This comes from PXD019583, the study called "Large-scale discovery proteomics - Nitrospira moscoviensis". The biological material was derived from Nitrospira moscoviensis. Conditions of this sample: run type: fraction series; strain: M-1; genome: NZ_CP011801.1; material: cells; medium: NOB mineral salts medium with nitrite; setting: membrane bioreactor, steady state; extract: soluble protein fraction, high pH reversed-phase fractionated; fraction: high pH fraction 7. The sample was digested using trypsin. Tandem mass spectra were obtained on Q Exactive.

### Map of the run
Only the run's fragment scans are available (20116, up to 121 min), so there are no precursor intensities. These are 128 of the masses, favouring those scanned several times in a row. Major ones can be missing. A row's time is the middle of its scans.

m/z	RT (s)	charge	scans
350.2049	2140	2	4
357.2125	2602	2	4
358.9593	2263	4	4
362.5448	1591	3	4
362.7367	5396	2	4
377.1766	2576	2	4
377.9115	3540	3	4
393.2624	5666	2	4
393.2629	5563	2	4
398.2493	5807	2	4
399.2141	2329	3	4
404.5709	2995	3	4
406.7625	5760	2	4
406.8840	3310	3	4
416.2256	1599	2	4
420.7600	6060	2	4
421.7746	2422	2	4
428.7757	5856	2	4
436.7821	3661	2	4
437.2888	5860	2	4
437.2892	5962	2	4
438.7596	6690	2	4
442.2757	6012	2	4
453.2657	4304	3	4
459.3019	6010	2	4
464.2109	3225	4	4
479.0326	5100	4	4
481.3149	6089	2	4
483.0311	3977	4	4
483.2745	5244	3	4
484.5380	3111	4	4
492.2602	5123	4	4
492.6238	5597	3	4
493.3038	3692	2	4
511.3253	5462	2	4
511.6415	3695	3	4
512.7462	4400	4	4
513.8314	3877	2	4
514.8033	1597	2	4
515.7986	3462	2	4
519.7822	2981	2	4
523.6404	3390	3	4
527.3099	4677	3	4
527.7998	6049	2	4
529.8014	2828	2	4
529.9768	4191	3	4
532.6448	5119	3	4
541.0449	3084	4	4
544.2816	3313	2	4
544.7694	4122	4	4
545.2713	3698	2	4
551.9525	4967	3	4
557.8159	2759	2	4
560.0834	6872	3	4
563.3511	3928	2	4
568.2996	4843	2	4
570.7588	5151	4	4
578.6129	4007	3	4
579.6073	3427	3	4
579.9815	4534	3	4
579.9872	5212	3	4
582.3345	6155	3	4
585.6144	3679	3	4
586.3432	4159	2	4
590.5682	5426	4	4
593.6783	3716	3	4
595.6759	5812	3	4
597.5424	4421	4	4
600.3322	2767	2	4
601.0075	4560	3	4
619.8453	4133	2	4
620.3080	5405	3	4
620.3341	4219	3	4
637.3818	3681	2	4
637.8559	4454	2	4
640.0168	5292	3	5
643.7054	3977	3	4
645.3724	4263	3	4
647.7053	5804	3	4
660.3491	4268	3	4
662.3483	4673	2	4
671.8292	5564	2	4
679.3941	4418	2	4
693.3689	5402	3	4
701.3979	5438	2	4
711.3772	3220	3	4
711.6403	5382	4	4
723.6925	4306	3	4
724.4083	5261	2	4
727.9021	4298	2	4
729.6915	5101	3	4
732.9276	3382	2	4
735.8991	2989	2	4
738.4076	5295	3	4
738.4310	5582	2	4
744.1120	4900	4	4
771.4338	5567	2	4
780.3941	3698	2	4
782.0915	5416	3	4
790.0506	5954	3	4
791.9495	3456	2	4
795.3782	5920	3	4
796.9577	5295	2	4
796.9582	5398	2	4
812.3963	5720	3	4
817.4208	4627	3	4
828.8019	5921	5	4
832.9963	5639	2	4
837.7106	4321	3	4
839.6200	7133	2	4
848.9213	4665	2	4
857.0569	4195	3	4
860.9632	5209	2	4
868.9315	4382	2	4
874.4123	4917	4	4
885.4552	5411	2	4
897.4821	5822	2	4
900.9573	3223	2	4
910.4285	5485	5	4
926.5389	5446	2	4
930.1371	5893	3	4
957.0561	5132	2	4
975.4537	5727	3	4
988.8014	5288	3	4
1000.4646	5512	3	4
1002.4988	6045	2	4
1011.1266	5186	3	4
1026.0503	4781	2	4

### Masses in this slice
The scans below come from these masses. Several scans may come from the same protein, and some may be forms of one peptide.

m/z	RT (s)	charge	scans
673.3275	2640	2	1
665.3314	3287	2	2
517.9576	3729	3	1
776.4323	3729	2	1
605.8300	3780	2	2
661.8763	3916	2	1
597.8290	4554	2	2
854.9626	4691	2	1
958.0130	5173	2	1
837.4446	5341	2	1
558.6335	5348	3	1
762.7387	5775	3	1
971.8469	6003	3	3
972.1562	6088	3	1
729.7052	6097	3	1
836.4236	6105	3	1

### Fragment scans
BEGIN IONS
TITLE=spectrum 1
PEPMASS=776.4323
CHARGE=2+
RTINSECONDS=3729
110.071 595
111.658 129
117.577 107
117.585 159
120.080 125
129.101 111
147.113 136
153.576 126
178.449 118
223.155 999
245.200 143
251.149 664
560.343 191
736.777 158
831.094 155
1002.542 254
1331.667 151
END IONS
Peak annotations: a2 = 223.16, b2 = 251.15, immonium H = 110.07, y11 = 1002.54, y6 = 560.34, y1 = 147.11, y1-H2O = 129.10
Call: HISVIGAGAWGTALAK
Assignment confidence: 90%
From: Glycerol-3-phosphate dehydrogenase [NAD(P)+] (gpsA, A0A0K2G7I1)

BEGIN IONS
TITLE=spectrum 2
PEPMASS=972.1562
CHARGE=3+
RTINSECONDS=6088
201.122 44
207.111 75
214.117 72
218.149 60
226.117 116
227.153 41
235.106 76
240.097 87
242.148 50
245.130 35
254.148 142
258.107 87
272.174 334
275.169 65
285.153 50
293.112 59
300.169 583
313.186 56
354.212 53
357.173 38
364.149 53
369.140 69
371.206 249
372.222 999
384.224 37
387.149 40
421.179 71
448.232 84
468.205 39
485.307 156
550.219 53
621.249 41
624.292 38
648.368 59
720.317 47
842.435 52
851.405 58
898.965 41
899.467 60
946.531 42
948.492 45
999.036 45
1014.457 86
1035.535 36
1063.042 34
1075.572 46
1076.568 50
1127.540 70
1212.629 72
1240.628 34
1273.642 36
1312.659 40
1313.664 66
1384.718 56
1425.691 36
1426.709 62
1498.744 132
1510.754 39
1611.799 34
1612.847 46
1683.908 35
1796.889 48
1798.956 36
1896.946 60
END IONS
Peak annotations: y4 = 372.22, b2 = 300.17, a2 = 272.17, b3 = 371.21, y5 = 485.31, y14 = 1498.74, internal PGA = 226.12, internal EQ-H2O = 240.10, internal EQ = 258.11, internal AY = 235.11, internal AY-CO = 207.11, internal VN = 214.12, y11 = 1212.63, internal EQE-H2O = 369.14, y3 = 275.17, y2 = 218.15, y17++ isotope = 899.47, internal YE = 293.11, y6 = 648.37, y13 = 1384.72, internal VVN = 313.19, y4-H2O = 354.21, internal AYE = 364.15, y10 isotope = 1076.57, internal VNA = 285.15, y10 = 1075.57, y18++ = 948.49, y2-NH3 = 201.12, y9 = 946.53, y17++ = 898.97, internal EQE = 387.15, internal QEV = 357.17, internal VVNA = 384.22
Call: LWAYEQEVVNAINATHENALYLPGAK
Assignment confidence: 99%
From: Glycerol-3-phosphate dehydrogenase [NAD(P)+] (gpsA, A0A0K2G7I1)

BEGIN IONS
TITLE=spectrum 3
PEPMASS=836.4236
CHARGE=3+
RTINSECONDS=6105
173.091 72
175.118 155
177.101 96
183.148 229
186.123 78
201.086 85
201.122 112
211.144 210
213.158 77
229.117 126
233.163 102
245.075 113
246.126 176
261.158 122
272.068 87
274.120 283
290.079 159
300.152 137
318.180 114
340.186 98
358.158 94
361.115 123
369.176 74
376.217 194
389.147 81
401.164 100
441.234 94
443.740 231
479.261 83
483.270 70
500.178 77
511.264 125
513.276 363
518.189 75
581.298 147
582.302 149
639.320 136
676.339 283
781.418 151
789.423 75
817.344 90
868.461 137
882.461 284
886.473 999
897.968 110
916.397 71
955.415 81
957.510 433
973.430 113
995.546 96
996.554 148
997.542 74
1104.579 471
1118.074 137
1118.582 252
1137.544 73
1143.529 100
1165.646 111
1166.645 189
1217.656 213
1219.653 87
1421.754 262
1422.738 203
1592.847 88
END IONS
Peak annotations: y8 = 886.47, y10 = 1104.58, y9 = 957.51, y5 = 513.28, internal C[Carbamidomethyl]I = 274.12, y6 = 676.34, y13 = 1421.75, y8++ = 443.74, internal PL-CO = 183.15, y11 = 1217.66, internal PL = 211.14, y4 = 376.22, internal C[Carbamidomethyl]I-CO = 246.13, internal EC[Carbamidomethyl] = 290.08, y8-H2O = 868.46, b3 = 300.15, internal PLYHGA = 639.32, internal ID = 229.12, internal PLYH = 511.26, internal AEC[Carbamidomethyl] = 361.12, internal FL = 261.16, internal IGF = 318.18, internal DE = 245.08, b9 = 973.43, internal ID-CO = 201.12, internal FL-CO = 233.16, internal DEVG = 401.16, b11 = 1143.53, internal IDE = 358.16, b7 = 817.34, internal EC[Carbamidomethyl]-H2O = 272.07, internal AE = 201.09, y9++ = 479.26, b9-H2O = 955.42, internal C[Carbamidomethyl]ID = 389.15, y7 = 789.42, internal EC[Carbamidomethyl]ID = 518.19, internal AT = 173.09, b8 = 916.40
Call: VAEC[Carbamidomethyl]IDEVGIGFLFAPLYHGATK
Assignment confidence: 98%
From: Anthranilate phosphoribosyltransferase (trpD, A0A0K2GCM4)

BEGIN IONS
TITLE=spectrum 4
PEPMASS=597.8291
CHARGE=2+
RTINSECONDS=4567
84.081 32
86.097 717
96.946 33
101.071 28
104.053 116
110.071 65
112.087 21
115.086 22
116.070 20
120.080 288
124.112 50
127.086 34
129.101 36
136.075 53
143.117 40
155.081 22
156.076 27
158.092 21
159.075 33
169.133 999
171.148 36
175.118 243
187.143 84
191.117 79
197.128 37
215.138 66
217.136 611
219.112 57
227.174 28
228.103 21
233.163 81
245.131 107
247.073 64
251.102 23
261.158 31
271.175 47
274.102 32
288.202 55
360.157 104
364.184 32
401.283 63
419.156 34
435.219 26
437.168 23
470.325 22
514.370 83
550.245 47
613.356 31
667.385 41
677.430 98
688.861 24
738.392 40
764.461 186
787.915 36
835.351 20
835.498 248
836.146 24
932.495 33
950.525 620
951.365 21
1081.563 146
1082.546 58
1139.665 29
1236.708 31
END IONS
Peak annotations: immonium L/I = 86.10, y8 = 950.53, a2 = 217.14, y7 = 835.50, y1 = 175.12, y6 = 764.46, y9 = 1081.56, immonium M = 104.05, b2 = 245.13, b3 = 360.16, y5 = 677.43, y4 = 514.37, internal MD = 247.07, y3 = 401.28, y2 = 288.20, immonium Y = 136.08, y2-NH3 = 271.18, internal AS = 159.08, internal SYL = 364.18, internal DAS = 274.10, internal LI = 227.17, internal ASYL = 435.22, internal SY = 251.10, immonium R-NH3 = 112.09, y1-NH3 = 158.09
Call: LMDASYLILR
Assignment confidence: 99%
From: Putative 2,3-bisphosphoglycerate-independent phosphoglycerate mutase (apgM, A0A0K2GIS0)

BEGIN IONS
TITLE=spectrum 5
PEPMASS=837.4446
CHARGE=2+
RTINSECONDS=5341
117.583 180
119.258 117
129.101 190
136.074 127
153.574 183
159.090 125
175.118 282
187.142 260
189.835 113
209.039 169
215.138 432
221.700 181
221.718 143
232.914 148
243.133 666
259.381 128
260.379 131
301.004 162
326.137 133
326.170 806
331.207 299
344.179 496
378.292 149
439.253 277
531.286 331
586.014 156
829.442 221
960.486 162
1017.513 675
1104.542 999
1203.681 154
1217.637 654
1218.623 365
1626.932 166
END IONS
Peak annotations: y11 = 1104.54, b3-H2O = 326.17, y10 = 1017.51, b2 = 243.13, b3 = 344.18, a2 = 215.14, y5 = 531.29, y3 = 331.21, y1 = 175.12, b4-H2O = 439.25, y8 = 829.44, y9 = 960.49
Call: LETILSGMQAVAEGVR
Assignment confidence: 99%
From: Glycerol-3-phosphate dehydrogenase [NAD(P)+] (gpsA, A0A0K2G7I1)

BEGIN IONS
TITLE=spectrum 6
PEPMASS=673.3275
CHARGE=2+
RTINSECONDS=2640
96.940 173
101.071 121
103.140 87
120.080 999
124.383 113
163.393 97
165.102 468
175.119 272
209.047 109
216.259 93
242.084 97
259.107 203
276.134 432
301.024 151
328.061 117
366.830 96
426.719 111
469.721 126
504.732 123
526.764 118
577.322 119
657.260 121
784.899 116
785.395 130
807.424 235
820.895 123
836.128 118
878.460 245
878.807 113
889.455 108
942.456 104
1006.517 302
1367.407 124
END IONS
Peak annotations: immonium F = 120.08, b2 = 276.13, y1 = 175.12, b2-NH3 = 259.11, immonium Q = 101.07, y5 = 577.32, y9-H2O++ = 526.76, y8 = 942.46
Call: FQQAFM[Oxidation]TSTLR
Assignment confidence: 90%
From: Glycerol-3-phosphate dehydrogenase [NAD(P)+] (gpsA, A0A0K2G7I1)

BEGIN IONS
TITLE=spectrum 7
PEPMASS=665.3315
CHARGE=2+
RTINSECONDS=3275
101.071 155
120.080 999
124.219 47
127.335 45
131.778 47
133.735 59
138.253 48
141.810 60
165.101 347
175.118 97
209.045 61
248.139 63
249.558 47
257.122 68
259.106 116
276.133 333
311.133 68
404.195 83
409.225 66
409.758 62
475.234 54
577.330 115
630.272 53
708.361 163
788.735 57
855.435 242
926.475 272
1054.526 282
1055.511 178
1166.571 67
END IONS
Relative to scan 6, this peptide measures about 15.99 Da lighter. The peaks in common include scan 6's b2, y1 and y5. Moved by the same mass: scan 6's y8 to 926.48.
Peak annotations: immonium F = 120.08, b2 = 276.13, y9 = 1054.53, y8 = 926.48, y7 = 855.44, y6 = 708.36, immonium Q = 101.07, b2-NH3 = 259.11, y5 = 577.33, y1 = 175.12, b3 = 404.20, internal QQ = 257.12, a2 = 248.14, b4 = 475.23
Call: FQQAFMTSTLR
Assignment confidence: 99%
From: Glycerol-3-phosphate dehydrogenase [NAD(P)+] (gpsA, A0A0K2G7I1)

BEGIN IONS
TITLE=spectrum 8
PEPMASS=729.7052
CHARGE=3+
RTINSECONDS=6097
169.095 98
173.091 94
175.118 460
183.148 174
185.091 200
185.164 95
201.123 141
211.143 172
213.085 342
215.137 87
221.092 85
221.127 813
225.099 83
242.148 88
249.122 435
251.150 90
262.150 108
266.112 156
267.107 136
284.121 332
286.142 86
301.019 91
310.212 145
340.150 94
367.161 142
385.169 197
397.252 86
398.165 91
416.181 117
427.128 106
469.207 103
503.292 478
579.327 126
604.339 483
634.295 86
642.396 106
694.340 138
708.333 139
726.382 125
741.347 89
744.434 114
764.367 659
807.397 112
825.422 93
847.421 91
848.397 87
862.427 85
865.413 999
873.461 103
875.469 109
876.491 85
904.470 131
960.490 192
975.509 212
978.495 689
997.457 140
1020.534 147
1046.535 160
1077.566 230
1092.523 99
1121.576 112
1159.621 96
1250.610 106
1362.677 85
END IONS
Peak annotations: y8 = 865.41, a2 = 221.13, y9 = 978.50, y7 = 764.37, y6 = 604.34, y5 = 503.29, y1 = 175.12, b2 = 249.12, y10 = 1077.57, y9-H2O = 960.49, internal LS = 201.12, b10 = 997.46, b7-H2O = 708.33, b8-H2O = 807.40, y2 = 262.15, b4 = 469.21, b11-H2O = 1092.52, internal GAL = 242.15, y8-NH3 = 848.40, internal LT = 215.14, internal YG = 221.09
Call: TFYGLSGVGDLVLTC[Carbamidomethyl]TGALSR
Assignment confidence: 99%
From: Glycerol-3-phosphate dehydrogenase [NAD(P)+] (gpsA, A0A0K2G7I1)

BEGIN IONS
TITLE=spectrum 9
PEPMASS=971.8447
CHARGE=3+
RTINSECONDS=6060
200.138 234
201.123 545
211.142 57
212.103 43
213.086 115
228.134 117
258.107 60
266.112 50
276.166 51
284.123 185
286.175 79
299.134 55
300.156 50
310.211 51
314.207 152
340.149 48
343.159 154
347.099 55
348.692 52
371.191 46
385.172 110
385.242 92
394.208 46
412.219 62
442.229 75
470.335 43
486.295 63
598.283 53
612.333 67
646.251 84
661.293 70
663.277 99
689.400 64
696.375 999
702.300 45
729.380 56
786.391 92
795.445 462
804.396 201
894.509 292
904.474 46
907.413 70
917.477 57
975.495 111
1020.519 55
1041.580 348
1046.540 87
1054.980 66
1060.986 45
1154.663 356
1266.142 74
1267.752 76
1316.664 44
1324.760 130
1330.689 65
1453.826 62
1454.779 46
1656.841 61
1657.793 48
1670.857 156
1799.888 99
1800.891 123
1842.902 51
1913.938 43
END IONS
Peak annotations: y6 = 696.38, b2 = 201.12, y7 = 795.45, y10 = 1154.66, y9 = 1041.58, y8 = 894.51, y15 = 1670.86, b3 = 314.21, y12 = 1324.76, y16 isotope = 1800.89, y16 = 1799.89, b4 = 385.24, internal IAT = 286.18, y11 = 1267.75, b7-H2O = 612.33, b5 = 486.30, y13 = 1453.83, internal ADA = 258.11, internal EGC[Carbamidomethyl] = 347.10, y6++ = 348.69, y2 = 276.17, internal IAD = 300.16, internal IADA = 371.19
Call: TVIATGSIADALEGC[Carbamidomethyl]EGILFVVPSHVTR via the M+1 peak
Assignment confidence: 99%
From: Glycerol-3-phosphate dehydrogenase [NAD(P)+] (gpsA, A0A0K2G7I1)

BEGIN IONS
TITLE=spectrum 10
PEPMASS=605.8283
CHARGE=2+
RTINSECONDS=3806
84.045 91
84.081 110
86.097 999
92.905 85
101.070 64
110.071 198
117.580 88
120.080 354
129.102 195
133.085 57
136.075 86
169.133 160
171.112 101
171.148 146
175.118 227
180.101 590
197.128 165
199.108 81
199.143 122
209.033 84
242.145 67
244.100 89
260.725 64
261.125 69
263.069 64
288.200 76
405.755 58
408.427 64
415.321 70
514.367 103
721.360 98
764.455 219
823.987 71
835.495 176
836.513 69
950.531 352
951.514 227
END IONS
Relative to scan 4, the neutral mass is about 16.00 Da heavier. Shared peaks include that scan's y1, y2, y4, y6, y7 and y8. Shifted by that mass: scan 4's b2 to 261.13.
Peak annotations: immonium L/I = 86.10, y8 = 950.53, y1 = 175.12, y6 = 764.46, y7 = 835.50, b2-CH4SO = 197.13, y4 = 514.37, immonium Y = 136.08, y2 = 288.20, b2 = 261.13
Call: LM[Oxidation]DASYLILR
Assignment confidence: 99%
From: Putative 2,3-bisphosphoglycerate-independent phosphoglycerate mutase (apgM, A0A0K2GIS0)

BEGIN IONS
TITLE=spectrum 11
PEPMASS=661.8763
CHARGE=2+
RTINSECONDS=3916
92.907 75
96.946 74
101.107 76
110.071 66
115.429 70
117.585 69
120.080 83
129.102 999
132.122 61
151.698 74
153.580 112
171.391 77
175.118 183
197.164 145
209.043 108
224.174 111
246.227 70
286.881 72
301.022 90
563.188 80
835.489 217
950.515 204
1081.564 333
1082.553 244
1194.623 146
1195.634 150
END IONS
Against scan 4, the neutral mass is about 128.09 Da heavier. Recurring here: scan 4's y1, y7, y8 and y9.
Peak annotations: y9 = 1081.56, y7 = 835.49, y8 = 950.52, y1 = 175.12, b2-H2O = 224.17, a1 = 101.11
Call: KLMDASYLILR
Assignment confidence: 90%
From: Putative 2,3-bisphosphoglycerate-independent phosphoglycerate mutase (apgM, A0A0K2GIS0)

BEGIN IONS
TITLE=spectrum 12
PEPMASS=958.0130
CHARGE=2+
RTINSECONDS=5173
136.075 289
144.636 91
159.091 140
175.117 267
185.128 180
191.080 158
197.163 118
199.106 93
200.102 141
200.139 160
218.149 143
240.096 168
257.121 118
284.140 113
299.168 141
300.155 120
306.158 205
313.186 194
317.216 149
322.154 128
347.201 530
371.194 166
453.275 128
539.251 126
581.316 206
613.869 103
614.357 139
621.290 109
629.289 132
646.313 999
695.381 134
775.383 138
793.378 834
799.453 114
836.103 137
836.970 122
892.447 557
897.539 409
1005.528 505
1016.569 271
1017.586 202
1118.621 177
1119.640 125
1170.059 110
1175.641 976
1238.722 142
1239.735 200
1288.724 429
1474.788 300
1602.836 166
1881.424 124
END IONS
Peak annotations: y6 = 646.31, y11 = 1175.64, y7 = 793.38, y8 = 892.45, y3 = 347.20, y9 = 1005.53, y12 = 1288.72, y14 = 1474.79, y1 = 175.12, b3 = 313.19, b2 = 185.13, y10 = 1118.62, y15 = 1602.84, internal AQ = 200.10, y7-H2O = 775.38, y6-NH3 = 629.29, internal GEL = 300.16, internal QQ = 257.12
Call: LAQQGELGLLVFPSDATR
Assignment confidence: 99%
From: Putative 2,3-bisphosphoglycerate-independent phosphoglycerate mutase (apgM, A0A0K2GIS0)
Probable second peptide in the scan: KISSMKDLLPILEQVAK, charge 2, m/z 957.05; its peaks: y2 = 218.15, y3 = 317.22, y8 = 897.54, b9 = 1016.57, y11 = 1238.72

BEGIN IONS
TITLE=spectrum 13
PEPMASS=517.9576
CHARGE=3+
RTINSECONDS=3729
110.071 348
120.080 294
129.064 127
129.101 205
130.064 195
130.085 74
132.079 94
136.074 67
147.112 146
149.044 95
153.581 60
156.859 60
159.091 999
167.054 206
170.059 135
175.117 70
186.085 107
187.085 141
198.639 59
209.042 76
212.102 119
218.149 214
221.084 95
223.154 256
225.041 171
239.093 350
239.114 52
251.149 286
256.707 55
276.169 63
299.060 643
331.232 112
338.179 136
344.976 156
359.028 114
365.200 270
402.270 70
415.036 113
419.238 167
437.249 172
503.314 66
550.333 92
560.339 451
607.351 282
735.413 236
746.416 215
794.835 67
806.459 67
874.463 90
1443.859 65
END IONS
Same neutral mass as scan 1, in a different charge state and at about the same time. Recurring here: scan 1's b2, y1 and y6.
Peak annotations: immonium W = 159.09, y6 = 560.34, immonium H = 110.07, b2 = 251.15, b6 = 607.35, y7-NH3++ = 365.20, a2 = 223.15, b8 = 735.41, y7 = 746.42, y2 = 218.15, y1-H2O = 129.10, b4 = 437.25, b4-H2O = 419.24, y1 = 147.11, b3 = 338.18, internal GA = 129.06, y3 = 331.23, internal GAG = 186.09, b5 = 550.33, y9 = 874.46, y1-NH3 = 130.09, y4 = 402.27, b9 = 806.46, y5 = 503.31
Call: HISVIGAGAWGTALAK
Assignment confidence: 99%
From: Glycerol-3-phosphate dehydrogenase [NAD(P)+] (gpsA, A0A0K2G7I1)

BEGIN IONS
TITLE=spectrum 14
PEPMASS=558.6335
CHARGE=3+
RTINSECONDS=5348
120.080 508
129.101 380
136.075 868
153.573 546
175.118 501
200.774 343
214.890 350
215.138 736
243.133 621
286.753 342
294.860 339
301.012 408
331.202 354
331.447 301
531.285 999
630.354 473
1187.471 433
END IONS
Same neutral mass as scan 5, at another charge and at about the same time. Shared peaks include that scan's b2, y1 and y5.
Peak annotations: y5 = 531.29, a2 = 215.14, b2 = 243.13, y1 = 175.12, y6 = 630.35
Call: LETILSGMQAVAEGVR
Assignment confidence: 90%
From: Glycerol-3-phosphate dehydrogenase [NAD(P)+] (gpsA, A0A0K2G7I1)

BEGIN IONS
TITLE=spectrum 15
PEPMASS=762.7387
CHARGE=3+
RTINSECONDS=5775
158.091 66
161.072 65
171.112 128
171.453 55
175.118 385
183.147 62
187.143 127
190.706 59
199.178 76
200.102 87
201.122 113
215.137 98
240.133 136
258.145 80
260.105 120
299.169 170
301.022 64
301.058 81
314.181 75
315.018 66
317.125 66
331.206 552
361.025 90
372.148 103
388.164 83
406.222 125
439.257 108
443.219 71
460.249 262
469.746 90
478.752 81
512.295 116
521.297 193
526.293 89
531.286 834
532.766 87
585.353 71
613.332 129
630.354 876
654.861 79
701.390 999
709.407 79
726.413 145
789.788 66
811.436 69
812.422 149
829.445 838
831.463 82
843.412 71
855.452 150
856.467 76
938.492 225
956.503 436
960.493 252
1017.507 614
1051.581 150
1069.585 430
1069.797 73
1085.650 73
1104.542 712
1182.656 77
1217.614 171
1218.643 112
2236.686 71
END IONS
Relative to scan 14, this peptide measures about 612.32 Da heavier. The peaks in common include scan 14's y1, y5 and y6. Shifted by that mass: that scan's b2 to 855.45 (b8 here).
Peak annotations: y7 = 701.39, y6 = 630.35, y8 = 829.45, y5 = 531.29, y11 = 1104.54, y10 = 1017.51, y3 = 331.21, b9 = 956.50, b10 = 1069.59, y1 = 175.12, y4 = 460.25, y9 = 960.49, b9-H2O = 938.49, y12 = 1217.61, b3 = 299.17, b8 = 855.45, b10-H2O = 1051.58, y8-NH3 = 812.42, b7 = 726.41, internal EK-H2O = 240.13, b6 = 613.33, b2 = 171.11, internal TI-CO = 187.14, y8-H2O++ = 406.22, internal MQ = 260.11, internal LS = 201.12, internal GQGE = 372.15, internal TI = 215.14, b9-H2O++ = 469.75, b10-H2O++ = 526.29, internal QA = 200.10, internal GMQA = 388.16, b9++ = 478.75, internal EK = 258.15, b13-H2O++ = 654.86, b11 = 1182.66, y3-NH3 = 314.18, y4-NH3 = 443.22, y8-H2O = 811.44, y1-NH3 = 158.09, internal GMQ = 317.13
Call: LGQGEKLETILSGMQAVAEGVR
Assignment confidence: 99%
From: Glycerol-3-phosphate dehydrogenase [NAD(P)+] (gpsA, A0A0K2G7I1)

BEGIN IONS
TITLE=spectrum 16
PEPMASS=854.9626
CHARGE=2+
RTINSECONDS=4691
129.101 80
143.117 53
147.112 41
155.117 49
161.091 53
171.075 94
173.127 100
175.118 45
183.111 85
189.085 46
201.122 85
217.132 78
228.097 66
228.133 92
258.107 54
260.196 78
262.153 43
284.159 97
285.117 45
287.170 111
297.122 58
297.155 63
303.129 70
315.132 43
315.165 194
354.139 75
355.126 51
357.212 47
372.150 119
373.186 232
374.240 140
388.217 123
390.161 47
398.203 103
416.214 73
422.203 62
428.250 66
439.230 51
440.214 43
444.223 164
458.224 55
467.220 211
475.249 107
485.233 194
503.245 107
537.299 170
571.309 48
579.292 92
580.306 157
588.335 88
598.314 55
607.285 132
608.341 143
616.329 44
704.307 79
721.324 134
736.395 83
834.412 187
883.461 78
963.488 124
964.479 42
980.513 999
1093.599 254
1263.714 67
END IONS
Peak annotations: y8 = 980.51, y9 = 1093.60, internal PFQ = 373.19, b6-H2O = 485.23, internal SGGI = 315.17, y4 = 537.30, internal PFQA = 444.22, y5 = 608.34, y3 = 374.24, internal PFQAYN = 721.32, internal PFQAY = 607.29, y8-NH3 = 963.49, b6 = 503.25, a6 = 475.25, a2 = 173.13, b3-H2O = 284.16, internal ST-H2O = 171.08, internal NL = 228.13, a7 = 588.34, b2-H2O = 183.11, b2 = 201.12, y6 = 736.40, y1-H2O = 129.10, y2 = 260.20, y7 = 883.46, internal TSGG = 303.13, y11 = 1263.71, b7-H2O = 598.31, internal ST-CO = 161.09, y3-NH3 = 357.21, internal ST = 189.09, b7 = 616.33, y1 = 147.11
Call: ISTSGGIIPFQAYNLK
Assignment confidence: 99%
From: Iron-sulfur cluster carrier protein (nubp, A0A0K2GGU8)

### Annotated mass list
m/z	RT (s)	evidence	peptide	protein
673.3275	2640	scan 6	FQQAFM[Oxidation]TSTLR	gpsA
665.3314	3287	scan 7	FQQAFMTSTLR	gpsA
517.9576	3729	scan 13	HISVIGAGAWGTALAK	gpsA
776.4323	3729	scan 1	HISVIGAGAWGTALAK	gpsA
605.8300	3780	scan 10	LM[Oxidation]DASYLILR	apgM
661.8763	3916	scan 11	KLMDASYLILR	apgM
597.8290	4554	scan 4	LMDASYLILR	apgM
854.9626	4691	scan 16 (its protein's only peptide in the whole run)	ISTSGGIIPFQAYNLK	nubp (rests on one peptide)
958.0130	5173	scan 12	LAQQGELGLLVFPSDATR	apgM
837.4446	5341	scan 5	LETILSGMQAVAEGVR	gpsA
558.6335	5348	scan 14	LETILSGMQAVAEGVR	gpsA
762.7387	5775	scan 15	LGQGEKLETILSGMQAVAEGVR	gpsA
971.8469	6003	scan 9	TVIATGSIADALEGC[Carbamidomethyl]EGILFVVPSHVTR via the M+1 peak	gpsA
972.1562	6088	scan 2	LWAYEQEVVNAINATHENALYLPGAK	gpsA
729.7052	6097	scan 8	TFYGLSGVGDLVLTC[Carbamidomethyl]TGALSR	gpsA
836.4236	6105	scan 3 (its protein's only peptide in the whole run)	VAEC[Carbamidomethyl]IDEVGIGFLFAPLYHGATK	trpD (rests on one peptide)

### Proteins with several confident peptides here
- Scans 1, 2, 5, 6, 7, 8, 9, 13, 14 and 15: 7 peptides of Glycerol-3-phosphate dehydrogenase [NAD(P)+] (gpsA, A0A0K2G7I1). These scans cover residues 8-23, 34-59, 63-90, 170-180, 241-261 and 269-290 of its 341 residues.
- Scans 4, 10, 11 and 12: 3 peptides of Putative 2,3-bisphosphoglycerate-independent phosphoglycerate mutase (apgM, A0A0K2GIS0). These scans cover residues 36-53 and 199-209 of its 403 residues.